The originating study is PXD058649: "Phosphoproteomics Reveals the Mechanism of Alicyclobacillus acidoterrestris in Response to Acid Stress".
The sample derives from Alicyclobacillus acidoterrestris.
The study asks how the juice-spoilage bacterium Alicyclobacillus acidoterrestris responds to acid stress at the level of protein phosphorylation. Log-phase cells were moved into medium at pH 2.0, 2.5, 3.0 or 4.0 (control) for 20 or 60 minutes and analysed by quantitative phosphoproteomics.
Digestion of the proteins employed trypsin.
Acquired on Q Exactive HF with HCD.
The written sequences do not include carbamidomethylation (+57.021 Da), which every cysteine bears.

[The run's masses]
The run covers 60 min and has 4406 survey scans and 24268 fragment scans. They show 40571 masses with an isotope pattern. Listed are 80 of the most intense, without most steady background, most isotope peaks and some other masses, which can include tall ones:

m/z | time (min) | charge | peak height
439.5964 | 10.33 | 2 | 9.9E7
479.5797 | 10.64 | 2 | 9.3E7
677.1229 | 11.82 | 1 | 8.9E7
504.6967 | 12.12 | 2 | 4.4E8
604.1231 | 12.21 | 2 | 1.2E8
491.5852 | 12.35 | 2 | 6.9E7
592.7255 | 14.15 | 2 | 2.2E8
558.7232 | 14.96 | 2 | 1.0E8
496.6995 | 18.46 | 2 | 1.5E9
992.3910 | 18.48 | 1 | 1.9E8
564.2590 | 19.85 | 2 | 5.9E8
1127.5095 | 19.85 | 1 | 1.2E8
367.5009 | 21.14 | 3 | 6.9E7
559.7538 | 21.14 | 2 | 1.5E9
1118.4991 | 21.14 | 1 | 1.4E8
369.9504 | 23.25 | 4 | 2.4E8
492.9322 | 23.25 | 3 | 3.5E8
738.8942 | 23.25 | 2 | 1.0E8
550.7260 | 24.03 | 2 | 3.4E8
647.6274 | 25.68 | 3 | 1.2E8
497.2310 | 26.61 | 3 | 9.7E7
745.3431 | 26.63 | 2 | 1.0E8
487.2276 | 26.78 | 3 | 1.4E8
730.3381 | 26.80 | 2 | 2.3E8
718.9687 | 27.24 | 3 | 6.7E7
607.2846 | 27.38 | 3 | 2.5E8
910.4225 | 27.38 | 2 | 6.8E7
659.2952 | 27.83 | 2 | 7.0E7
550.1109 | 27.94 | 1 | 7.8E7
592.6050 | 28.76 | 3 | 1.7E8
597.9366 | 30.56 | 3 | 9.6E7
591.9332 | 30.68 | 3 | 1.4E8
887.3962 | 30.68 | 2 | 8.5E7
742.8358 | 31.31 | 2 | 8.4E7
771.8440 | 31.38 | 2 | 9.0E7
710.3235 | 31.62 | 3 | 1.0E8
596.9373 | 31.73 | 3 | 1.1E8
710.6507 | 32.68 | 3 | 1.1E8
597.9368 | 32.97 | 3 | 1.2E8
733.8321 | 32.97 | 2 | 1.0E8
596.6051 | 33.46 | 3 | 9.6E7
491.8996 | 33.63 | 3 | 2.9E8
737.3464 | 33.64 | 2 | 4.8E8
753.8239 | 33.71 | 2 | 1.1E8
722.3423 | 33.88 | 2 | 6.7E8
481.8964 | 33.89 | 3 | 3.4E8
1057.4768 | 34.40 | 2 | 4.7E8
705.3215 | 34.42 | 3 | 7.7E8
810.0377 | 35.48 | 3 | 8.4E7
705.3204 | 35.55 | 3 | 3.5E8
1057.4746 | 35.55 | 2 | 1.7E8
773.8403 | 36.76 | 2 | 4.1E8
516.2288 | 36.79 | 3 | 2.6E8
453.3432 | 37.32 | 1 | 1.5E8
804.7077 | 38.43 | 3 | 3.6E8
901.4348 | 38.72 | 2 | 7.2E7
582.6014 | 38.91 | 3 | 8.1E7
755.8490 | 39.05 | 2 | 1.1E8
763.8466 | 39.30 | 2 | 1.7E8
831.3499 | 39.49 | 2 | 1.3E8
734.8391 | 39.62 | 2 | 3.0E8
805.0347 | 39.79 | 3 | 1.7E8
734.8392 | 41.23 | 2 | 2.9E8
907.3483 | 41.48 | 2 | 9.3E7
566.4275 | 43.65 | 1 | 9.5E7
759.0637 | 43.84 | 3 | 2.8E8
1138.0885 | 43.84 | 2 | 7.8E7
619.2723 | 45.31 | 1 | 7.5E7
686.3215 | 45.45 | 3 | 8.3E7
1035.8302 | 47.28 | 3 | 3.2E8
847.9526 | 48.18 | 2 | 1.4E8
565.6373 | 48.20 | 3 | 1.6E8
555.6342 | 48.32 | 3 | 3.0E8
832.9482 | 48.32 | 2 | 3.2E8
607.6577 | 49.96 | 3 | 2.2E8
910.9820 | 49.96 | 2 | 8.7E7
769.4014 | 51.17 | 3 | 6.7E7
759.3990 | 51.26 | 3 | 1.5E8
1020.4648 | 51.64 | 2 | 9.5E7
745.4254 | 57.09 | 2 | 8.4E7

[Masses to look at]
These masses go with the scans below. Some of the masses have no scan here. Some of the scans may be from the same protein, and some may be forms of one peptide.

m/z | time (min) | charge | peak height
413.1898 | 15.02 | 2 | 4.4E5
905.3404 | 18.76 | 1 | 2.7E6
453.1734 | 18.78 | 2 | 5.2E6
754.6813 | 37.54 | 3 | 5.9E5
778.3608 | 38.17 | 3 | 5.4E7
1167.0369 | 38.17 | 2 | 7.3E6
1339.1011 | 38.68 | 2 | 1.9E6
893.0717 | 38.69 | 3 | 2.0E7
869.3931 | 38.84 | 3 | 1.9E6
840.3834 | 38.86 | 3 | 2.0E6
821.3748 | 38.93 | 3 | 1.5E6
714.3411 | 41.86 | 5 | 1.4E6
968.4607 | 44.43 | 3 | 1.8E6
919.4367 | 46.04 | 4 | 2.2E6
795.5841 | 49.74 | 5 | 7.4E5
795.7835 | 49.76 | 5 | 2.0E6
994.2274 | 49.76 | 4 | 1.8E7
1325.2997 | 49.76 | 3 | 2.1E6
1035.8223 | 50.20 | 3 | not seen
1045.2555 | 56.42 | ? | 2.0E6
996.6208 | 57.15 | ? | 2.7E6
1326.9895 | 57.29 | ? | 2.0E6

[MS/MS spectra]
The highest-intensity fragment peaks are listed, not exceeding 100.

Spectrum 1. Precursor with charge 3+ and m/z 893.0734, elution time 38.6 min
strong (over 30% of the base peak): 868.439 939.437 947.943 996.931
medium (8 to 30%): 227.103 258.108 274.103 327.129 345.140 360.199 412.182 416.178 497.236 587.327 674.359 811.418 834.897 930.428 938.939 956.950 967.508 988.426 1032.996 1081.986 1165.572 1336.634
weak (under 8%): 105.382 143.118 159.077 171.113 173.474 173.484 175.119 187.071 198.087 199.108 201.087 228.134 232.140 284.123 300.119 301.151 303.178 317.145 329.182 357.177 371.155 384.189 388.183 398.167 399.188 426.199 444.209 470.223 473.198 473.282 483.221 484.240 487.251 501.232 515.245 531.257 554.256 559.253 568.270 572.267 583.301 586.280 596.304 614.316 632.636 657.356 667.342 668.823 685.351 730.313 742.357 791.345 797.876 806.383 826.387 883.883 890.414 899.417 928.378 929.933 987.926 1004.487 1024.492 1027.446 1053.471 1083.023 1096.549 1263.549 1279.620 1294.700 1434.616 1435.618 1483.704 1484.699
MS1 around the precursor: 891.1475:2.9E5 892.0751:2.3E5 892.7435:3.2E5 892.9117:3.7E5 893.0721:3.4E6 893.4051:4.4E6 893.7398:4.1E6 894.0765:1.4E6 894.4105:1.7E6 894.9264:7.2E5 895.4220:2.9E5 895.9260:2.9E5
Explained peaks: 143.118 -> internal AV-CO, 159.077 -> b2, 171.113 -> internal AV, 175.119 -> y1, 187.071 -> internal GE, 198.087 -> b3-H2O, 199.108 -> internal PE-CO, 201.087 -> internal EA, 227.103 -> internal PE, 228.134 -> internal NI, 232.140 -> y2, 258.108 -> internal GEA, 274.103 -> internal SGE, 284.123 -> internal PEG, 303.178 -> y3, 317.145 -> a4, 327.129 -> b4-H2O, 345.140 -> b4, 357.177 -> internal GEAV, 360.199 -> y4, 388.183 -> a5, 398.167 -> b5-H2O, 412.182 -> internal PEGQ, 416.178 -> b5, 473.282 -> y5, 487.251 -> a6, 497.236 -> b6-H2O, 515.245 -> b6, 554.256 -> b7-H2O, 559.253 -> internal PEGQF, 572.267 -> b7, 587.327 -> y6, 657.356 -> a8, 667.342 -> b8-H2O, 668.823 -> y14-H3PO4²⁺, 674.359 -> y7, 685.351 -> b8, 742.357 -> y15-H3PO4²⁺, 791.345 -> y15²⁺, 806.383 -> y16-H3PO4²⁺, 811.418 -> y8, 834.897 -> y17-H3PO4²⁺, 868.439 -> y9, 883.883 -> y17²⁺, 899.417 -> y18-H3PO4²⁺, 947.943 -> y19-H3PO4²⁺, 967.508 -> y10, 987.926 -> y19-H2O²⁺, 988.426 -> y19-NH3²⁺, 996.931 -> y19²⁺, 1004.487 -> y20-H3PO4²⁺, 1032.996 -> y21-H3PO4²⁺, 1053.471 -> y20²⁺, 1081.986 -> y21²⁺, 1096.549 -> y11, 1165.572 -> y12-H3PO4, 1263.549 -> y12, 1279.620 -> y13-H3PO4, 1336.634 -> y14-H3PO4, 1434.616 -> y14, 1435.618 -> y14 iso1
Ranked matches:
- ASGEAVGLPEGQFGNS(+79.97)EVGHSNIGAGR (99%)
Protein: 2,3-bisphosphoglycerate-independent phosphoglycerate mutase (gpmI, T0D0V9)

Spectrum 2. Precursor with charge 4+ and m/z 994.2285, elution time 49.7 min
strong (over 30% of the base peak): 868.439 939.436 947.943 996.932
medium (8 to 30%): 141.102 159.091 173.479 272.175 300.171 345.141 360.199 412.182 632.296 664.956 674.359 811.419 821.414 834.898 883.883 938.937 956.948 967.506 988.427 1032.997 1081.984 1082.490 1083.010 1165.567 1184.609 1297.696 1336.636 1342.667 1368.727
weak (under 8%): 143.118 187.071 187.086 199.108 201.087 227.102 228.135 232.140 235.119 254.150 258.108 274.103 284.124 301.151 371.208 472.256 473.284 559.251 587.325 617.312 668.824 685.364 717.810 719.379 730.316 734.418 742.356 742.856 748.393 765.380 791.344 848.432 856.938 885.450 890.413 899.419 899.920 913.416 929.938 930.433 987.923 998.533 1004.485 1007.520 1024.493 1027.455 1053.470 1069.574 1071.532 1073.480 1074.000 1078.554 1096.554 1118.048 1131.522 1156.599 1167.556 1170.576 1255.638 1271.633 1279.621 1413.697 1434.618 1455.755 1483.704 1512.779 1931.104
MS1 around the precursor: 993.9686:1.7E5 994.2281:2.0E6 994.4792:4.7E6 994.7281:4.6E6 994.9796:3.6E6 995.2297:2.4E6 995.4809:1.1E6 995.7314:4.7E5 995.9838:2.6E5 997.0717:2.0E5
Against scan 1, the neutral mass is about 1296.69 Da heavier. Shared peaks include scan 1's y10, y11, y14, y15²⁺, y17²⁺, y19²⁺, y20²⁺ and y21²⁺. Moved by the same mass: that scan's b2 to 1455.755 (b13 here).
Explained peaks: 159.091 -> imm. W, 187.071 -> internal GE, 199.108 -> internal PE-CO, 201.087 -> internal EA, 227.102 -> internal PE, 228.135 -> internal NI, 232.140 -> y2, 235.119 -> internal PH, 258.108 -> internal GEA, 272.175 -> a2, 274.103 -> internal SGE, 284.124 -> internal PEG, 300.171 -> b2, 345.141 -> internal ASGE, 360.199 -> y4, 371.208 -> b3, 412.182 -> internal PEGQ, 472.256 -> b4, 473.284 -> y5, 559.251 -> internal PEGQF, 587.325 -> y6, 617.312 -> b5-H2O, 664.956 -> y19³⁺, 668.824 -> y14-H3PO4²⁺, 674.359 -> y7, 717.810 -> y14²⁺, 719.379 -> b13-H2O²⁺, 742.356 -> y15-H3PO4²⁺, 742.856 -> y15-H3PO4²⁺ iso1, 791.344 -> y15²⁺, 811.419 -> y8, 821.414 -> b15²⁺, 834.898 -> y17-H3PO4²⁺, 856.938 -> b16²⁺, 868.439 -> y9, 883.883 -> y17²⁺, 899.419 -> y18-H3PO4²⁺, 899.920 -> y18-H3PO4²⁺ iso1, 947.943 -> y19-H3PO4²⁺, 967.506 -> y10, 987.923 -> y19-H2O²⁺, 988.427 -> y19-NH3²⁺, 996.932 -> y19²⁺, 1004.485 -> y20-H3PO4²⁺, 1032.997 -> y21-H3PO4²⁺, 1053.470 -> y20²⁺, 1071.532 -> b9, 1073.480 -> y21-NH3²⁺, 1081.984 -> y21²⁺, 1082.490 -> y21²⁺ iso1, 1096.554 -> y11, 1118.048 -> y23-H3PO4²⁺, 1131.522 -> y22²⁺, 1165.567 -> y12-H3PO4, 1184.609 -> b10, 1279.621 -> y13-H3PO4, 1297.696 -> b11, 1336.636 -> y14-H3PO4, 1368.727 -> b12, 1434.618 -> y14, 1455.755 -> b13, 1483.704 -> y15-H3PO4, 1512.779 -> b14
Ranked matches:
- LWATYPHTTLLASGEAVGLPEGQFGNS(+79.97)EVGHSNIGAGR (99%)
Protein: 2,3-bisphosphoglycerate-independent phosphoglycerate mutase (gpmI, T0D0V9)

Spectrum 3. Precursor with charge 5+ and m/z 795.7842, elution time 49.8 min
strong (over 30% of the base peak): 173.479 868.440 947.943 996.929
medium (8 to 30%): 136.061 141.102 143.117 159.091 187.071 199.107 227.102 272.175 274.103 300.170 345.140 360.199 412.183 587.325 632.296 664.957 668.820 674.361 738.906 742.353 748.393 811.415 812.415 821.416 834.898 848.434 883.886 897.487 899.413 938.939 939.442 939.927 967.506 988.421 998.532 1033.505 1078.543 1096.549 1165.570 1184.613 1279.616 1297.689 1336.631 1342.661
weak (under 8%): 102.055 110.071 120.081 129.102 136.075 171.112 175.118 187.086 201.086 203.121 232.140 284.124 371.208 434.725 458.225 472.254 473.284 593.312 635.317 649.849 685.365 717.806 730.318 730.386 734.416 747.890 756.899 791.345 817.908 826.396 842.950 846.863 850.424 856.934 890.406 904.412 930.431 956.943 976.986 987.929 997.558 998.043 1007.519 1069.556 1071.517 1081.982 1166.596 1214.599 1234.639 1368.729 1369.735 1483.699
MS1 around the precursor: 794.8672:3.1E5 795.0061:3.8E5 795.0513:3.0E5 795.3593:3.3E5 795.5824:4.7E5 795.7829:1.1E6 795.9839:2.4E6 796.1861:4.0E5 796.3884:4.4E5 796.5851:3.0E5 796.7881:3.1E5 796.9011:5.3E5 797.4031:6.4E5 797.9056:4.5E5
Explained peaks: 102.055 -> imm. E, 110.071 -> imm. H, 120.081 -> imm. F, 136.075 -> imm. Y, 143.117 -> internal AV-CO, 159.091 -> imm. W, 171.112 -> internal AV, 175.118 -> y1, 187.071 -> internal GE, 199.107 -> internal PE-CO, 201.086 -> internal EA, 227.102 -> internal PE, 232.140 -> y2, 272.175 -> a2, 274.103 -> internal SGE, 284.124 -> internal PEG, 300.170 -> b2, 345.140 -> internal ASGE, 360.199 -> y4, 371.208 -> b3, 412.183 -> internal PEGQ, 434.725 -> y9²⁺, 472.254 -> b4, 473.284 -> y5, 587.325 -> y6, 635.317 -> b5, 664.957 -> y19³⁺, 668.820 -> y14-H3PO4²⁺, 674.361 -> y7, 717.806 -> y14²⁺, 742.353 -> y15-H3PO4²⁺, 747.890 -> b14-H2O²⁺, 748.393 -> b14-H2O²⁺ iso1, 756.899 -> b14²⁺, 791.345 -> y15²⁺, 811.415 -> y8, 812.415 -> b15-H2O²⁺, 821.416 -> b15²⁺, 834.898 -> y17-H3PO4²⁺, 846.863 -> y16-NH3²⁺, 850.424 -> y9-H2O, 856.934 -> b16²⁺, 868.440 -> y9, 883.886 -> y17²⁺, 899.413 -> y18-H3PO4²⁺, 947.943 -> y19-H3PO4²⁺, 967.506 -> y10, 987.929 -> y19-H2O²⁺, 988.421 -> y19-NH3²⁺, 996.929 -> y19²⁺, 1071.517 -> b9, 1078.543 -> y11-H2O, 1081.982 -> y21²⁺, 1096.549 -> y11, 1165.570 -> y12-H3PO4, 1166.596 -> b10-H2O, 1184.613 -> b10, 1279.616 -> y13-H3PO4, 1297.689 -> b11, 1336.631 -> y14-H3PO4, 1368.729 -> b12, 1369.735 -> b12 iso1, 1483.699 -> y15-H3PO4
Ranked matches:
- LWATYPHTTLLASGEAVGLPEGQFGNS(+79.97)EVGHSNIGAGR via the M+1 peak (99%)
Protein: 2,3-bisphosphoglycerate-independent phosphoglycerate mutase (gpmI, T0D0V9)

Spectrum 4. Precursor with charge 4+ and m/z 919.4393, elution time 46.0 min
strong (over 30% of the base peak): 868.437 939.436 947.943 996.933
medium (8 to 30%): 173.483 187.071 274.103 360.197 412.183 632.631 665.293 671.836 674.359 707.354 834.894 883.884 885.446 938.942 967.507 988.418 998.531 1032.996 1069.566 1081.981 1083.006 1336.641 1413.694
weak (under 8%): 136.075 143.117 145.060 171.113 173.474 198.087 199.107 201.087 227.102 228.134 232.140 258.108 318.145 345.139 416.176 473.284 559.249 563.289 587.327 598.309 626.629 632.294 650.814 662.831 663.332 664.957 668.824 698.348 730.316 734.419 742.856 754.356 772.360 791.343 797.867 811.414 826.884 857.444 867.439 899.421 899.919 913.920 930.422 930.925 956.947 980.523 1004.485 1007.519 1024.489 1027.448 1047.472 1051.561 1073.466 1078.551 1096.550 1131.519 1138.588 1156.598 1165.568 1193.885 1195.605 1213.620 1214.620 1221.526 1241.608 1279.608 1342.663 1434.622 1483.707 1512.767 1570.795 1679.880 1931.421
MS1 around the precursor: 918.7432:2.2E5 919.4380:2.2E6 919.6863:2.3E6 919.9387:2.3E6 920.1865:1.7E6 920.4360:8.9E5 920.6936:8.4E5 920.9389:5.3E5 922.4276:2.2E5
Relative to scan 2, this peptide measures about 299.16 Da lighter. Recurring here: scan 2's y11, y14, y15²⁺, y17²⁺, y19²⁺, y19³⁺, y21²⁺ and y22²⁺. Moved by the same mass: scan 2's b9 to 772.360 (b7 here), b10 to 885.446 (b8 here), b11 to 998.531 (b9 here), b12 to 1069.566 (b10 here), b13 to 1156.598 (b11 here).
Explained peaks: 136.075 -> imm. Y, 143.117 -> internal AV-CO, 145.060 -> internal SG, 171.113 -> internal AV, 187.071 -> internal GE, 199.107 -> internal PE-CO, 201.087 -> internal EA, 227.102 -> internal PE, 228.134 -> internal NI, 232.140 -> y2, 258.108 -> internal GEA, 274.103 -> internal SGE, 318.145 -> b3-H2O, 345.139 -> internal ASGE, 360.197 -> y4, 412.183 -> internal PEGQ, 473.284 -> y5, 559.249 -> internal PEGQF, 587.327 -> y6, 598.309 -> b12-H2O²⁺, 662.831 -> b13-H2O²⁺, 663.332 -> b13-H2O²⁺ iso1, 664.957 -> y19³⁺, 665.293 -> y19³⁺ iso1, 668.824 -> y14-H3PO4²⁺, 671.836 -> b13²⁺, 674.359 -> y7, 698.348 -> b14-H2O²⁺, 707.354 -> b14²⁺, 754.356 -> b7-H2O, 772.360 -> b7, 791.343 -> y15²⁺, 811.414 -> y8, 834.894 -> y17-H3PO4²⁺, 867.439 -> b8-H2O, 868.437 -> y9, 883.884 -> y17²⁺, 885.446 -> b8, 899.421 -> y18-H3PO4²⁺, 899.919 -> y18-H3PO4²⁺ iso1, 947.943 -> y19-H3PO4²⁺, 967.507 -> y10, 980.523 -> b9-H2O, 988.418 -> y19-NH3²⁺, 996.933 -> y19²⁺, 998.531 -> b9, 1004.485 -> y20-H3PO4²⁺, 1032.996 -> y21-H3PO4²⁺, 1051.561 -> b10-H2O, 1069.566 -> b10, 1073.466 -> y21-NH3²⁺, 1081.981 -> y21²⁺, 1096.550 -> y11, 1131.519 -> y22²⁺, 1138.588 -> b11-H2O, 1156.598 -> b11, 1165.568 -> y12-H3PO4, 1195.605 -> b12-H2O, 1213.620 -> b12, 1214.620 -> b12 iso1, 1279.608 -> y13-H3PO4, 1336.641 -> y14-H3PO4, 1342.663 -> b13, 1413.694 -> b14, 1434.622 -> y14, 1483.707 -> y15-H3PO4, 1512.767 -> b15
Ranked matches:
- ATYPHTTLLASGEAVGLPEGQFGNS(+79.97)EVGHSNIGAGR (99%)
Protein: 2,3-bisphosphoglycerate-independent phosphoglycerate mutase (gpmI, T0D0V9)

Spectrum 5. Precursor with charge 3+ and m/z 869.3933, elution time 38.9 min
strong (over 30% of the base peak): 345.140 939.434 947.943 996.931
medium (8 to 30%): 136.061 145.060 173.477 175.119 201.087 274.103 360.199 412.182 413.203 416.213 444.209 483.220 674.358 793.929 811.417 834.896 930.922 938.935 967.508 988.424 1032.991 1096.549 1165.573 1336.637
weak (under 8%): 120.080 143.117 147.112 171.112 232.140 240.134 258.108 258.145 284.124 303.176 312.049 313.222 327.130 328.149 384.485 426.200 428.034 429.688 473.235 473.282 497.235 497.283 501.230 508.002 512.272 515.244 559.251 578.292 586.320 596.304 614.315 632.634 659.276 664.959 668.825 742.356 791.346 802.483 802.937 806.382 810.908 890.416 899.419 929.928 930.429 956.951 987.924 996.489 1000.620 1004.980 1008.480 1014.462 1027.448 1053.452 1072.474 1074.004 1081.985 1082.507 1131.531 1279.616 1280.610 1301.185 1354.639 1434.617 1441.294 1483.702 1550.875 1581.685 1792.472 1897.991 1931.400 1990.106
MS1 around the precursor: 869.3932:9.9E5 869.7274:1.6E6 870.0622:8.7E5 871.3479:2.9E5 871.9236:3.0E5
Compared with scan 1, this peptide measures about 71.04 Da lighter. Recurring here: that scan's y7, y8, y10, y11, y14, y15²⁺, y19²⁺ and y21²⁺. Shifted by that mass: that scan's b4 to 274.103 (b3 here), b5 to 345.140 (b4 here), b6 to 444.209 (b5 here), b7 to 501.230 (b6 here), b8 to 614.315 (b7 here).
Explained peaks: 120.080 -> imm. F, 143.117 -> internal AV-CO, 145.060 -> b2, 171.112 -> internal AV, 175.119 -> y1, 201.087 -> internal EA, 232.140 -> y2, 258.108 -> internal GEA, 274.103 -> b3, 284.124 -> internal PEG, 303.176 -> y3, 327.130 -> b4-H2O, 345.140 -> b4, 360.199 -> y4, 412.182 -> internal PEGQ, 416.213 -> a5, 426.200 -> b5-H2O, 444.209 -> b5, 473.235 -> a6, 473.282 -> y5, 483.220 -> b6-H2O, 501.230 -> b6, 559.251 -> internal PEGQF, 586.320 -> a7, 596.304 -> b7-H2O, 614.315 -> b7, 668.825 -> y14-H3PO4²⁺, 674.358 -> y7, 742.356 -> y15-H3PO4²⁺, 791.346 -> y15²⁺, 806.382 -> y16-H3PO4²⁺, 811.417 -> y8, 834.896 -> y17-H3PO4²⁺, 899.419 -> y18-H3PO4²⁺, 947.943 -> y19-H3PO4²⁺, 967.508 -> y10, 987.924 -> y19-H2O²⁺, 988.424 -> y19-NH3²⁺, 996.931 -> y19²⁺, 1032.991 -> y21-H3PO4²⁺, 1081.985 -> y21²⁺, 1096.549 -> y11, 1165.573 -> y12-H3PO4, 1279.616 -> y13-H3PO4, 1280.610 -> y13-H3PO4 iso1, 1336.637 -> y14-H3PO4, 1434.617 -> y14, 1483.702 -> y15-H3PO4, 1581.685 -> y15
Ranked matches:
- SGEAVGLPEGQFGNS(+79.97)EVGHSNIGAGR (99%)
Protein: 2,3-bisphosphoglycerate-independent phosphoglycerate mutase (gpmI, T0D0V9)

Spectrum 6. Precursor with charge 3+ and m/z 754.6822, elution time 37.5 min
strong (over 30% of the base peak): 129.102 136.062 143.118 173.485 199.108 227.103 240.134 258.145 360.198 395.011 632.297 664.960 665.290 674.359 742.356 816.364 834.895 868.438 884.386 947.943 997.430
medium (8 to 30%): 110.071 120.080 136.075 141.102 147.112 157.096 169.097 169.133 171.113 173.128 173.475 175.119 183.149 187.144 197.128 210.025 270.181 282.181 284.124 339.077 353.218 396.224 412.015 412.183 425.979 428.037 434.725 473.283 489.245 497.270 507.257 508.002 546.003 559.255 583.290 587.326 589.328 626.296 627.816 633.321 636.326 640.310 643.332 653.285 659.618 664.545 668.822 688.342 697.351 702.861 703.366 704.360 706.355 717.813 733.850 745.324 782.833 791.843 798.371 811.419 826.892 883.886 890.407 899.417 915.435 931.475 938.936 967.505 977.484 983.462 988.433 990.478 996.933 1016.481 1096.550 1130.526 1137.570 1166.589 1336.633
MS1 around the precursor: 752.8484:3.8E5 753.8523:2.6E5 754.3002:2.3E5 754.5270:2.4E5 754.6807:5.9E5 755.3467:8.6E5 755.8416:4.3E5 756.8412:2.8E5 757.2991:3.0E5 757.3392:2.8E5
Compared with scan 5, this peptide measures about 344.13 Da lighter. Recurring here: that scan's y1, y4, y5, y7, y8, y10, y11 and y19²⁺. Moved by the same mass: scan 5's b6 to 157.096 (b2 here), b7 to 270.181 (b3 here).
Explained peaks: 110.071 -> imm. H, 120.080 -> imm. F, 129.102 -> a2, 157.096 -> b2, 175.119 -> y1, 270.181 -> b3, 284.124 -> internal PEG, 360.198 -> y4, 412.183 -> internal PEGQ, 434.725 -> y9²⁺, 473.283 -> y5, 559.255 -> internal PEGQF, 583.290 -> y12-H3PO4²⁺, 587.326 -> y6, 640.310 -> y13-H3PO4²⁺, 664.960 -> y19³⁺, 665.290 -> y19³⁺ iso1, 668.822 -> y14-H3PO4²⁺, 674.359 -> y7, 717.813 -> y14²⁺, 742.356 -> y15-H3PO4²⁺, 782.833 -> y15-NH3²⁺, 811.419 -> y8, 834.895 -> y17-H3PO4²⁺, 868.438 -> y9, 883.886 -> y17²⁺, 884.386 -> y17²⁺ iso1, 899.417 -> y18-H3PO4²⁺, 947.943 -> y19-H3PO4²⁺, 967.505 -> y10, 996.933 -> y19²⁺, 1096.550 -> y11, 1336.633 -> y14-H3PO4
Ranked matches:
- VGLPEGQFGNS(+79.97)EVGHSNIGAGR (99%)
Protein: 2,3-bisphosphoglycerate-independent phosphoglycerate mutase (gpmI, T0D0V9)

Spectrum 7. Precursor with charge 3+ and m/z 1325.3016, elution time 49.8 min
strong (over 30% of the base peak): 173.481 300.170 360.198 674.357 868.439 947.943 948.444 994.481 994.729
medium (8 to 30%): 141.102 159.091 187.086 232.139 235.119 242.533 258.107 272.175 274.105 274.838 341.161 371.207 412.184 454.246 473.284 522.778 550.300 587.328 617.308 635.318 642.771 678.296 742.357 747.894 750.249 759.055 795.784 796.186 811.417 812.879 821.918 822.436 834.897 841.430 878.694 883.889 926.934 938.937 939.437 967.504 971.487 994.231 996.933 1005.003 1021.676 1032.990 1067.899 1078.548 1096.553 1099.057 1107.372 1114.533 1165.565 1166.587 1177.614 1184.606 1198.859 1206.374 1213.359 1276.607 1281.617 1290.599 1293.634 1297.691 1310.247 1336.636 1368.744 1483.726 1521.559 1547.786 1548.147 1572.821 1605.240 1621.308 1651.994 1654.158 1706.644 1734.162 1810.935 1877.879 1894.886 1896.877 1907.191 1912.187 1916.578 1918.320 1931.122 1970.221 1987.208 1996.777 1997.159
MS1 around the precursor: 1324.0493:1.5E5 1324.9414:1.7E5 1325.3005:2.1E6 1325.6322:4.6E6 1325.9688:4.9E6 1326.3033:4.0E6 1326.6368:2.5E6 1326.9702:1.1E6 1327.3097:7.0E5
Same neutral mass as scan 2, in a different charge state and at about the same time. Shared peaks include scan 2's y6, y7, y8, y9, y10, y11, y17²⁺ and y19²⁺.
Explained peaks: 159.091 -> imm. W, 232.139 -> y2, 235.119 -> internal PH, 258.107 -> internal GEA, 272.175 -> a2, 274.105 -> internal SGE, 300.170 -> b2, 360.198 -> y4, 371.207 -> b3, 412.184 -> internal PEGQ, 454.246 -> b4-H2O, 473.284 -> y5, 550.300 -> internal PHTTL, 587.328 -> y6, 617.308 -> b5-H2O, 635.318 -> b5, 674.357 -> y7, 742.357 -> y15-H3PO4²⁺, 747.894 -> b14-H2O²⁺, 811.417 -> y8, 834.897 -> y17-H3PO4²⁺, 868.439 -> y9, 883.889 -> y17²⁺, 947.943 -> y19-H3PO4²⁺, 948.444 -> y19-H3PO4²⁺ iso1, 967.504 -> y10, 996.933 -> y19²⁺, 1032.990 -> y21-H3PO4²⁺, 1078.548 -> y11-H2O, 1096.553 -> y11, 1165.565 -> y12-H3PO4, 1166.587 -> b10-H2O, 1184.606 -> b10, 1297.691 -> b11, 1336.636 -> y14-H3PO4, 1368.744 -> b12, 1621.308 -> y33-H3PO4²⁺, 1894.886 -> y19-H3PO4
Ranked matches:
- LWATYPHTTLLASGEAVGLPEGQFGNS(+79.97)EVGHSNIGAGR (99%)
Protein: 2,3-bisphosphoglycerate-independent phosphoglycerate mutase (gpmI, T0D0V9)

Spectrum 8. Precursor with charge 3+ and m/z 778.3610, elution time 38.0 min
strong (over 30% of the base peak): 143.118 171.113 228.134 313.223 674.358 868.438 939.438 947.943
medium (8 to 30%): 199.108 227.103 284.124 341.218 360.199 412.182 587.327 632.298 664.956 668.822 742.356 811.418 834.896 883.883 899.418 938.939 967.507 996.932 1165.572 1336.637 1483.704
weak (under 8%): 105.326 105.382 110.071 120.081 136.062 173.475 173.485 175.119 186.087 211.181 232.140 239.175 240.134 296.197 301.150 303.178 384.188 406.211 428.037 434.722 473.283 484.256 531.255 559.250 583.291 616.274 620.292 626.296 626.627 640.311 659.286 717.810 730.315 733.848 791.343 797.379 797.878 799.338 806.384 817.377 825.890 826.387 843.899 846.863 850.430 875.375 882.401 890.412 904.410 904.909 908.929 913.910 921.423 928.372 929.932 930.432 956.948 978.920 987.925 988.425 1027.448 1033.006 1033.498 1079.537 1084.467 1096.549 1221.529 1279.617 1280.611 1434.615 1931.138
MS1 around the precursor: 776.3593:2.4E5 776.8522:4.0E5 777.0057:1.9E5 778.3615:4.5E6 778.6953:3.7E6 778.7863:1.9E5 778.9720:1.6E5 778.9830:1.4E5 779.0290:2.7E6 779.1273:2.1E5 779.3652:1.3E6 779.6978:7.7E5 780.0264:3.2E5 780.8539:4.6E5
Compared with scan 6, this peptide measures about 71.04 Da heavier. The peaks in common include scan 6's y8, y9, y9²⁺, y10, y11, y14²⁺, y17²⁺ and y19²⁺. Shifted by that mass: that scan's b2 to 228.134 (b3 here), b3 to 341.218 (b4 here).
Explained peaks: 110.071 -> imm. H, 120.081 -> imm. F, 143.118 -> a2, 171.113 -> b2, 175.119 -> y1, 186.087 -> internal GQ, 199.108 -> internal PE-CO, 227.103 -> internal PE, 228.134 -> b3, 232.140 -> y2, 284.124 -> internal PEG, 303.178 -> y3, 313.223 -> a4, 341.218 -> b4, 360.199 -> y4, 406.211 -> y8²⁺, 412.182 -> internal PEGQ, 434.722 -> y9²⁺, 473.283 -> y5, 484.256 -> y10²⁺, 559.250 -> internal PEGQF, 583.291 -> y12-H3PO4²⁺, 587.327 -> y6, 616.274 -> internal PEGQFG, 640.311 -> y13-H3PO4²⁺, 668.822 -> y14-H3PO4²⁺, 674.358 -> y7, 717.810 -> y14²⁺, 742.356 -> y15-H3PO4²⁺, 791.343 -> y15²⁺, 806.384 -> y16-H3PO4²⁺, 811.418 -> y8, 834.896 -> y17-H3PO4²⁺, 846.863 -> y16-NH3²⁺, 850.430 -> y9-H2O, 868.438 -> y9, 875.375 -> y17-NH3²⁺, 883.883 -> y17²⁺, 899.418 -> y18-H3PO4²⁺, 947.943 -> y19-H3PO4²⁺, 967.507 -> y10, 978.920 -> b19-NH3²⁺, 987.925 -> y19-H2O²⁺, 988.425 -> y19-NH3²⁺, 996.932 -> y19²⁺, 1096.549 -> y11, 1165.572 -> y12-H3PO4, 1279.617 -> y13-H3PO4, 1280.611 -> y13-H3PO4 iso1, 1336.637 -> y14-H3PO4, 1434.615 -> y14, 1483.704 -> y15-H3PO4
Ranked matches:
- AVGLPEGQFGNS(+79.97)EVGHSNIGAGR (99%)
Protein: 2,3-bisphosphoglycerate-independent phosphoglycerate mutase (gpmI, T0D0V9)

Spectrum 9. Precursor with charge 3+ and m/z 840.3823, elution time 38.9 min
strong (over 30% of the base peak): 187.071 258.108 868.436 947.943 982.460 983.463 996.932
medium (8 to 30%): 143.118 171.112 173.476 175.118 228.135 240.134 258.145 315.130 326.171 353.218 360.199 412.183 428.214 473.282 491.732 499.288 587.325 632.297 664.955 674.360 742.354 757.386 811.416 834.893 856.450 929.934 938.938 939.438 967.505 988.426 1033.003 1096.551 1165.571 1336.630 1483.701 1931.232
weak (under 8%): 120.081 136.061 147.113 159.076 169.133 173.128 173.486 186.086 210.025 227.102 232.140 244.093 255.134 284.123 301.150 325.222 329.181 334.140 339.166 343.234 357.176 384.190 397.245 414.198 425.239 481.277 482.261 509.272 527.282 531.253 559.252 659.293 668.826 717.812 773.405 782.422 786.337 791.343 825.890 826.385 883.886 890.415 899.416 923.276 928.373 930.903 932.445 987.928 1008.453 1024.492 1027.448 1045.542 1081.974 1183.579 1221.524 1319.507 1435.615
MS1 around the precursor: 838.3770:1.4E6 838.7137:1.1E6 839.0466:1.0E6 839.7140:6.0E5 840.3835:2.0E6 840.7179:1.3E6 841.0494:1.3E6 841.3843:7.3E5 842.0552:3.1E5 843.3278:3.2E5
Against scan 5, the neutral mass is about 87.03 Da lighter. The two peak together, so the shorter may have broken off the longer in the ion source. Recurring here: that scan's y5, y7, y8, y10, y11, y15²⁺, y19²⁺ and y21²⁺. Moved by the same mass: scan 5's b3 to 187.071 (b2 here), b4 to 258.108 (b3 here), b5 to 357.176 (b4 here), b6 to 414.198 (b5 here), b7 to 527.282 (b6 here).
Explained peaks: 120.081 -> imm. F, 143.118 -> internal AV-CO, 159.076 -> a2, 171.112 -> internal AV, 175.118 -> y1, 186.086 -> internal GQ, 187.071 -> b2, 227.102 -> internal PE, 228.135 -> internal NI, 232.140 -> y2, 258.108 -> b3, 284.123 -> internal PEG, 315.130 -> internal EGQ, 329.181 -> a4, 339.166 -> b4-H2O, 357.176 -> b4, 360.199 -> y4, 412.183 -> internal PEGQ, 414.198 -> b5, 473.282 -> y5, 499.288 -> a6, 509.272 -> b6-H2O, 527.282 -> b6, 559.252 -> internal PEGQF, 587.325 -> y6, 668.826 -> y14-H3PO4²⁺, 674.360 -> y7, 717.812 -> y14²⁺, 742.354 -> y15-H3PO4²⁺, 791.343 -> y15²⁺, 811.416 -> y8, 834.893 -> y17-H3PO4²⁺, 868.436 -> y9, 883.886 -> y17²⁺, 899.416 -> y18-H3PO4²⁺, 947.943 -> y19-H3PO4²⁺, 967.505 -> y10, 987.928 -> y19-H2O²⁺, 988.426 -> y19-NH3²⁺, 996.932 -> y19²⁺, 1033.003 -> y21-H3PO4²⁺, 1081.974 -> y21²⁺, 1096.551 -> y11, 1165.571 -> y12-H3PO4, 1336.630 -> y14-H3PO4, 1483.701 -> y15-H3PO4
Ranked matches:
- GEAVGLPEGQFGNS(+79.97)EVGHSNIGAGR (99%)
Protein: 2,3-bisphosphoglycerate-independent phosphoglycerate mutase (gpmI, T0D0V9)

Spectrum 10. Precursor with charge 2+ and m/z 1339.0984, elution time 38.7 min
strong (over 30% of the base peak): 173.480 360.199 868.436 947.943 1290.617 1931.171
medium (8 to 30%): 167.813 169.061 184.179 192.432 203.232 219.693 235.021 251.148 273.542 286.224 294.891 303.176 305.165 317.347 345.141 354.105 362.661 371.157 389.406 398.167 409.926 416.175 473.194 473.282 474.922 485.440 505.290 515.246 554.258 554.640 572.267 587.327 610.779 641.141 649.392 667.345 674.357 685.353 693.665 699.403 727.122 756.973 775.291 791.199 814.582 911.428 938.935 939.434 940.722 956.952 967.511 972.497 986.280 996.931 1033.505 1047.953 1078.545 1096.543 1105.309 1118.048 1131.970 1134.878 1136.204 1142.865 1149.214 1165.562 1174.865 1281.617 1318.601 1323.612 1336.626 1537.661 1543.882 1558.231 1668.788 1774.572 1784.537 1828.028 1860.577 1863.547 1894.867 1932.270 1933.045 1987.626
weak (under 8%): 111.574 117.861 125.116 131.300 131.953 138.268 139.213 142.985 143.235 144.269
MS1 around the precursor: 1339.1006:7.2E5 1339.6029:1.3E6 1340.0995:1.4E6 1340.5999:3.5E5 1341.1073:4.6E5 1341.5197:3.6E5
Same neutral mass as scan 1, at another charge and at about the same time. Recurring here: scan 1's y3, y4, y5, y6, y7, y9, y10 and y19²⁺.
Explained peaks: 303.176 -> y3, 345.141 -> b4, 360.199 -> y4, 398.167 -> b5-H2O, 416.175 -> b5, 473.282 -> y5, 515.246 -> b6, 554.258 -> b7-H2O, 572.267 -> b7, 587.327 -> y6, 667.345 -> b8-H2O, 674.357 -> y7, 685.353 -> b8, 868.436 -> y9, 947.943 -> y19-H3PO4²⁺, 967.511 -> y10, 996.931 -> y19²⁺, 1078.545 -> y11-H2O, 1118.048 -> y23-H3PO4²⁺, 1165.562 -> y12-H3PO4, 1336.626 -> y14-H3PO4, 1668.788 -> y17-H3PO4, 1894.867 -> y19-H3PO4
Ranked matches:
- ASGEAVGLPEGQFGNS(+79.97)EVGHSNIGAGR (99%)
Protein: 2,3-bisphosphoglycerate-independent phosphoglycerate mutase (gpmI, T0D0V9)

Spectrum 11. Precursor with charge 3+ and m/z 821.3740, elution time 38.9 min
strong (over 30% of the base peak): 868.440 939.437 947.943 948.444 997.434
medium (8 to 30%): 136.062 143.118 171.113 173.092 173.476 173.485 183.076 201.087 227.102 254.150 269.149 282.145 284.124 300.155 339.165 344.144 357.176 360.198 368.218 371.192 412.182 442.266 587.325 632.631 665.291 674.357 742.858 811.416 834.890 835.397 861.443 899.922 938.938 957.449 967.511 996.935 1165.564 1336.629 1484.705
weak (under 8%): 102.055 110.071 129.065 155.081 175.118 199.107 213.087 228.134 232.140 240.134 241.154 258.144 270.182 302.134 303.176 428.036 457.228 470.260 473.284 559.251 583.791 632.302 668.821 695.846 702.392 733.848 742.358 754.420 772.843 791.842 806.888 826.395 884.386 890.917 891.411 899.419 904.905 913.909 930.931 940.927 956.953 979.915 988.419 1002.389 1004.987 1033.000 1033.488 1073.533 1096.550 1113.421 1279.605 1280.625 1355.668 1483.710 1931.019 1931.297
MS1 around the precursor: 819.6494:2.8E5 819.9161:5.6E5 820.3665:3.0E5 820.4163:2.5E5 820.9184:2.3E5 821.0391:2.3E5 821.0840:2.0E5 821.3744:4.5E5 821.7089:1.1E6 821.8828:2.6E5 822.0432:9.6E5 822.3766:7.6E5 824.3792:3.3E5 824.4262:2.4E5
Compared with scan 9, the neutral mass is about 57.02 Da lighter. Shared peaks include that scan's y5, y6, y7, y8, y9, y10, y11 and y19²⁺. Moved by the same mass: that scan's b3 to 201.087 (b2 here), b4 to 300.155 (b3 here), b5 to 357.176 (b4 here), b6 to 470.260 (b5 here).
Explained peaks: 102.055 -> a1, 110.071 -> imm. H, 173.092 -> a2, 175.118 -> y1, 183.076 -> b2-H2O, 201.087 -> b2, 228.134 -> internal AVG, 232.140 -> y2, 270.182 -> internal VGL, 282.145 -> b3-H2O, 284.124 -> internal PEG, 300.155 -> b3, 303.176 -> y3, 339.165 -> b4-H2O, 357.176 -> b4, 360.198 -> y4, 412.182 -> internal PEGQ, 442.266 -> a5, 470.260 -> b5, 473.284 -> y5, 559.251 -> internal PEGQF, 587.325 -> y6, 668.821 -> y14-H3PO4²⁺, 674.357 -> y7, 742.358 -> y15-H3PO4²⁺, 742.858 -> y15-H3PO4²⁺ iso1, 811.416 -> y8, 834.890 -> y17-H3PO4²⁺, 835.397 -> y17-H3PO4²⁺ iso1, 868.440 -> y9, 899.419 -> y18-H3PO4²⁺, 899.922 -> y18-H3PO4²⁺ iso1, 947.943 -> y19-H3PO4²⁺, 948.444 -> y19-H3PO4²⁺ iso1, 967.511 -> y10, 988.419 -> y19-NH3²⁺, 996.935 -> y19²⁺, 1033.000 -> y21-H3PO4²⁺, 1096.550 -> y11, 1165.564 -> y12-H3PO4, 1279.605 -> y13-H3PO4, 1336.629 -> y14-H3PO4, 1483.710 -> y15-H3PO4
Ranked matches:
- EAVGLPEGQFGNS(+79.97)EVGHSNIGAGR (99%)
Protein: 2,3-bisphosphoglycerate-independent phosphoglycerate mutase (gpmI, T0D0V9)

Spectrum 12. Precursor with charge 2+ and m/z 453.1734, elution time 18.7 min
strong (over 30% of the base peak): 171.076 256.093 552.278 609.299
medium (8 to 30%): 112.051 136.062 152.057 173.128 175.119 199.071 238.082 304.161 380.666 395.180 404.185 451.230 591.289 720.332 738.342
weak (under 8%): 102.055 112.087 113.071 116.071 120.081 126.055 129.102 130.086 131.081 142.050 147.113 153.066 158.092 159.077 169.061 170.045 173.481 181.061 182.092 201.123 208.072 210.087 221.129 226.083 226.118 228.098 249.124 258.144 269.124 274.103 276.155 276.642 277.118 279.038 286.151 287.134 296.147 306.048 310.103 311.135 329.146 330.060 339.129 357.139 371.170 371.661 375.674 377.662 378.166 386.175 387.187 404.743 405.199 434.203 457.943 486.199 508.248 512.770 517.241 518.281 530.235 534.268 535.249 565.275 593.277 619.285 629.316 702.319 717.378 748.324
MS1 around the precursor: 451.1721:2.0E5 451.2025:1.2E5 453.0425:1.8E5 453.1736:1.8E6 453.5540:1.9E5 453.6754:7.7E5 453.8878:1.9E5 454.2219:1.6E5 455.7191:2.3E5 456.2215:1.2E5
Explained peaks: 102.055 -> imm. E, 112.087 -> imm. R-NH3, 120.081 -> imm. F, 131.081 -> internal GT-CO, 158.092 -> y1-NH3, 159.077 -> internal GT, 175.119 -> y1, 199.071 -> b2-H3PO4, 221.129 -> internal TF-CO, 249.124 -> internal TF, 256.093 -> b3-H3PO4, 276.642 -> y4²⁺, 277.118 -> internal FE, 279.038 -> b2-H2O, 286.151 -> y2-H2O, 287.134 -> y2-NH3, 296.147 -> y5-H2O²⁺, 304.161 -> y2, 357.139 -> b4-H3PO4, 378.166 -> internal TFE, 404.185 -> prec-H3PO4²⁺, 434.203 -> y3-NH3, 451.230 -> y3, 534.268 -> y4-H2O, 535.249 -> y4-NH3, 552.278 -> y4, 591.289 -> y5-H2O, 609.299 -> y5, 720.332 -> y6-H2O, 738.342 -> y6
Ranked matches:
- S(+79.97)EGTFER (99%)
Protein: 2,3-bisphosphoglycerate-independent phosphoglycerate mutase (gpmI, T0D0V9)

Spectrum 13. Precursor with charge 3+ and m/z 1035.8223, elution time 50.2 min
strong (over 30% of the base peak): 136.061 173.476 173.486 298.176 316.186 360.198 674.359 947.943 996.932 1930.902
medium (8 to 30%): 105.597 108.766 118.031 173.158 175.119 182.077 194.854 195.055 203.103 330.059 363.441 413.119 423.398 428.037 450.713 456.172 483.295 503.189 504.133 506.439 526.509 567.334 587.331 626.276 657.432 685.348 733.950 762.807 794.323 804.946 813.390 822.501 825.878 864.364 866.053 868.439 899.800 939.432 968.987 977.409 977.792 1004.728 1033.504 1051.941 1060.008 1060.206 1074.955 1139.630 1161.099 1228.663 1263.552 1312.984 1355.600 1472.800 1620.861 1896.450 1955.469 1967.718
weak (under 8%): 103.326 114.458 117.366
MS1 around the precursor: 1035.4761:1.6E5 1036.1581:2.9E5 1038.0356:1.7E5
Compared with scan 1, the neutral mass is about 428.25 Da heavier. Recurring here: scan 1's y1, y4, y7, y9, y12 and y19²⁺.
Explained peaks: 175.119 -> y1, 203.103 -> b2, 298.176 -> b3-H2O, 316.186 -> b3, 360.198 -> y4, 674.359 -> y7, 868.439 -> y9, 947.943 -> y19-H3PO4²⁺, 996.932 -> y19²⁺, 1263.552 -> y12
Ranked matches:
- TTLLASGEAVGLPEGQFGNS(+79.97)EVGHSNIGAGR (90%)
Protein: 2,3-bisphosphoglycerate-independent phosphoglycerate mutase (gpmI, T0D0V9)

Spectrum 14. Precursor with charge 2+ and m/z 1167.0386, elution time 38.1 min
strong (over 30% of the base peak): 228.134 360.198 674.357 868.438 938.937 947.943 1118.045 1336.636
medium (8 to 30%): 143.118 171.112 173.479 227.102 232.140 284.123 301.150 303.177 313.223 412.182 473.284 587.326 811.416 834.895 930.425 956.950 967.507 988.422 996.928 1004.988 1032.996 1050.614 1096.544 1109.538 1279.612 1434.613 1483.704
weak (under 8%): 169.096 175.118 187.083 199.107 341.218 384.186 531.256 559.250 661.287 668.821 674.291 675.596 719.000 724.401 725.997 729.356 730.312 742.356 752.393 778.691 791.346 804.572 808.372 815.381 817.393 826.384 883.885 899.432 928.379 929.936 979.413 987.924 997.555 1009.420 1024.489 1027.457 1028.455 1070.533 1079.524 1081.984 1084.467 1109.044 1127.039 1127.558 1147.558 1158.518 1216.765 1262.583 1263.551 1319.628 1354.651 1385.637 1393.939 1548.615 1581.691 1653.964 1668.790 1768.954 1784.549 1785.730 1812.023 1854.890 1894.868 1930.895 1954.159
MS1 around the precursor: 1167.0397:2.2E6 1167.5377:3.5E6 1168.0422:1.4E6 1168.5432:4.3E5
The same neutral mass as scan 8, in a different charge state and at about the same time. Recurring here: scan 8's y8, y9, y10, y11, y14, y15²⁺, y17²⁺ and y19²⁺.
Explained peaks: 143.118 -> a2, 171.112 -> b2, 175.118 -> y1, 199.107 -> internal PE-CO, 227.102 -> internal PE, 228.134 -> b3, 232.140 -> y2, 284.123 -> internal PEG, 303.177 -> y3, 313.223 -> a4, 341.218 -> b4, 360.198 -> y4, 412.182 -> internal PEGQ, 473.284 -> y5, 559.250 -> internal PEGQF, 587.326 -> y6, 668.821 -> y14-H3PO4²⁺, 674.357 -> y7, 724.401 -> a8, 742.356 -> y15-H3PO4²⁺, 752.393 -> b8, 791.346 -> y15²⁺, 811.416 -> y8, 834.895 -> y17-H3PO4²⁺, 868.438 -> y9, 883.885 -> y17²⁺, 947.943 -> y19-H3PO4²⁺, 967.507 -> y10, 987.924 -> y19-H2O²⁺, 988.422 -> y19-NH3²⁺, 996.928 -> y19²⁺, 1032.996 -> y21-H3PO4²⁺, 1070.533 -> b11, 1079.524 -> y11-NH3, 1081.984 -> y21²⁺, 1096.544 -> y11, 1118.045 -> prec-H3PO4²⁺, 1158.518 -> prec-NH3²⁺, 1263.551 -> y12, 1279.612 -> y13-H3PO4, 1336.636 -> y14-H3PO4, 1434.613 -> y14, 1483.704 -> y15-H3PO4, 1581.691 -> y15, 1668.790 -> y17-H3PO4, 1894.868 -> y19-H3PO4
Ranked matches:
- AVGLPEGQFGNS(+79.97)EVGHSNIGAGR (99%)
Protein: 2,3-bisphosphoglycerate-independent phosphoglycerate mutase (gpmI, T0D0V9)

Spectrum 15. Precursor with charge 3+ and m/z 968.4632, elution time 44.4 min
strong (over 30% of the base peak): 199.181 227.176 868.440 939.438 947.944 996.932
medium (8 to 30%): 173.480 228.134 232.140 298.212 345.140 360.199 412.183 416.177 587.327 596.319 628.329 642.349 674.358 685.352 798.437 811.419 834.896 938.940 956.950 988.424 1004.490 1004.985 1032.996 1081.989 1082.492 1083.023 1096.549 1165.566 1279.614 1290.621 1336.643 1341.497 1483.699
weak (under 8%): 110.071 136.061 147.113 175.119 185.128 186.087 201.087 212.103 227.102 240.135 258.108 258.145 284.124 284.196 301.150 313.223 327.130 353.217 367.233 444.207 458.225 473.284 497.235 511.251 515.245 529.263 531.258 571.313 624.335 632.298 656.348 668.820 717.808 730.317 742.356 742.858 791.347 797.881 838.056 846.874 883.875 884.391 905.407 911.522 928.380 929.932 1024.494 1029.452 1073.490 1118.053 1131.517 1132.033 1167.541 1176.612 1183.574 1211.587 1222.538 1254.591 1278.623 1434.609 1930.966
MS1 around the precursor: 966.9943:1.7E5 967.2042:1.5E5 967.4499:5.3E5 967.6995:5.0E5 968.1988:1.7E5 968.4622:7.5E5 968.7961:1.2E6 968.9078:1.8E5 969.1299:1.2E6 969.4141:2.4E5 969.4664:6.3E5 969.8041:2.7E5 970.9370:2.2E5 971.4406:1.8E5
Relative to scan 13, this peptide measures about 202.08 Da lighter. Shared peaks include that scan's y1, y4, y7, y9 and y19²⁺.
Explained peaks: 110.071 -> imm. H, 175.119 -> y1, 185.128 -> internal LA, 186.087 -> internal GQ, 199.181 -> a2, 201.087 -> internal EA, 227.102 -> internal PE, 227.176 -> b2, 228.134 -> internal NI, 232.140 -> y2, 258.108 -> internal GEA, 284.124 -> internal PEG, 298.212 -> b3, 345.140 -> internal ASGE, 360.199 -> y4, 367.233 -> b4-H2O, 412.183 -> internal PEGQ, 473.284 -> y5, 571.313 -> b6, 587.327 -> y6, 624.335 -> b7-H2O, 642.349 -> b7, 656.348 -> y7-H2O, 668.820 -> y14-H3PO4²⁺, 674.358 -> y7, 717.808 -> y14²⁺, 742.356 -> y15-H3PO4²⁺, 742.858 -> y15-H3PO4²⁺ iso1, 791.347 -> y15²⁺, 798.437 -> b9, 811.419 -> y8, 834.896 -> y17-H3PO4²⁺, 868.440 -> y9, 883.875 -> y17²⁺, 911.522 -> b10, 947.944 -> y19-H3PO4²⁺, 988.424 -> y19-NH3²⁺, 996.932 -> y19²⁺, 1004.490 -> y20-H3PO4²⁺, 1004.985 -> y20-H3PO4²⁺ iso1, 1032.996 -> y21-H3PO4²⁺, 1081.989 -> y21²⁺, 1082.492 -> y21²⁺ iso1, 1096.549 -> y11, 1118.053 -> y23-H3PO4²⁺, 1131.517 -> y22²⁺, 1165.566 -> y12-H3PO4, 1176.612 -> b13-H2O, 1222.538 -> y24-H2O²⁺, 1254.591 -> y26-H3PO4²⁺, 1279.614 -> y13-H3PO4, 1434.609 -> y14, 1483.699 -> y15-H3PO4
Ranked matches:
- LLASGEAVGLPEGQFGNS(+79.97)EVGHSNIGAGR (99%)
Protein: 2,3-bisphosphoglycerate-independent phosphoglycerate mutase (gpmI, T0D0V9)

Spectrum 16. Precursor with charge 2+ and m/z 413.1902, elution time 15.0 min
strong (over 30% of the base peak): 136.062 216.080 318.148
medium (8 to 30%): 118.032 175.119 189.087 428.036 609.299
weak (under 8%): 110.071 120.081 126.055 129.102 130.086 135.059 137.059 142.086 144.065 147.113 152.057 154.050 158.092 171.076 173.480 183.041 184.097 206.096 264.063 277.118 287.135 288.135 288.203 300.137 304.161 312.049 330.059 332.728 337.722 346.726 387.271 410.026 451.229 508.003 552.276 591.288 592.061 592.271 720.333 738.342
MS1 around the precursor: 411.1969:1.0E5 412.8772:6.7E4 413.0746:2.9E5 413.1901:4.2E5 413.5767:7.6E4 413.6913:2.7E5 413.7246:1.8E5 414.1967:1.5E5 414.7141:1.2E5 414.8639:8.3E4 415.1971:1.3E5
Against scan 12, the neutral mass is about 79.97 Da lighter. The peaks in common include scan 12's y1, y2, y3, y4, y5 and y6.
Explained peaks: 120.081 -> imm. F, 158.092 -> y1-NH3, 175.119 -> y1, 189.087 -> a2, 287.135 -> y2-NH3, 304.161 -> y2, 451.229 -> y3, 552.276 -> y4, 591.288 -> y5-H2O, 592.271 -> y5-NH3, 609.299 -> y5, 720.333 -> y6-H2O, 738.342 -> y6
Ranked matches:
- SEGTFER (99%)
Protein: 2,3-bisphosphoglycerate-independent phosphoglycerate mutase (gpmI, T0D0V9)

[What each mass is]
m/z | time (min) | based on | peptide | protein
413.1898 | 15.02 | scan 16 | SEGTFER | gpmI
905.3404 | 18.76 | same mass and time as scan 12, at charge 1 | S(+79.97)EGTFER | gpmI
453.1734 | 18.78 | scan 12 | S(+79.97)EGTFER | gpmI
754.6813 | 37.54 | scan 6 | VGLPEGQFGNS(+79.97)EVGHSNIGAGR | gpmI
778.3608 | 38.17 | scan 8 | AVGLPEGQFGNS(+79.97)EVGHSNIGAGR | gpmI
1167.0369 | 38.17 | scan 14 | AVGLPEGQFGNS(+79.97)EVGHSNIGAGR | gpmI
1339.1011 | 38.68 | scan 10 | ASGEAVGLPEGQFGNS(+79.97)EVGHSNIGAGR | gpmI
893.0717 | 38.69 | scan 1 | ASGEAVGLPEGQFGNS(+79.97)EVGHSNIGAGR | gpmI
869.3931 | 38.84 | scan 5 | SGEAVGLPEGQFGNS(+79.97)EVGHSNIGAGR | gpmI
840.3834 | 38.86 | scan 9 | GEAVGLPEGQFGNS(+79.97)EVGHSNIGAGR | gpmI
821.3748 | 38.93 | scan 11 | EAVGLPEGQFGNS(+79.97)EVGHSNIGAGR | gpmI
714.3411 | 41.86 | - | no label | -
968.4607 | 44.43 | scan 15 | LLASGEAVGLPEGQFGNS(+79.97)EVGHSNIGAGR | gpmI
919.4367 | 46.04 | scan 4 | ATYPHTTLLASGEAVGLPEGQFGNS(+79.97)EVGHSNIGAGR | gpmI
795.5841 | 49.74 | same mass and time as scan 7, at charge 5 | LWATYPHTTLLASGEAVGLPEGQFGNS(+79.97)EVGHSNIGAGR | gpmI
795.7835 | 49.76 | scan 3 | LWATYPHTTLLASGEAVGLPEGQFGNS(+79.97)EVGHSNIGAGR via the M+1 peak | gpmI
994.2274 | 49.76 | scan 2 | LWATYPHTTLLASGEAVGLPEGQFGNS(+79.97)EVGHSNIGAGR | gpmI
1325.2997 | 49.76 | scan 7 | LWATYPHTTLLASGEAVGLPEGQFGNS(+79.97)EVGHSNIGAGR | gpmI
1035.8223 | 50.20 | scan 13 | TTLLASGEAVGLPEGQFGNS(+79.97)EVGHSNIGAGR | gpmI
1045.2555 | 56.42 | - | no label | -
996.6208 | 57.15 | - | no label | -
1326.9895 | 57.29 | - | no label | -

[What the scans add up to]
- Scans 1, 2, 3, 4, 5, 6, 7, 8, 9, 10, 11, 12, 13, 14, 15 and 16: 11 peptides of 2,3-bisphosphoglycerate-independent phosphoglycerate mutase (gpmI, T0D0V9). These scans cover residues 2-8 and 48-85 of its 524 residues.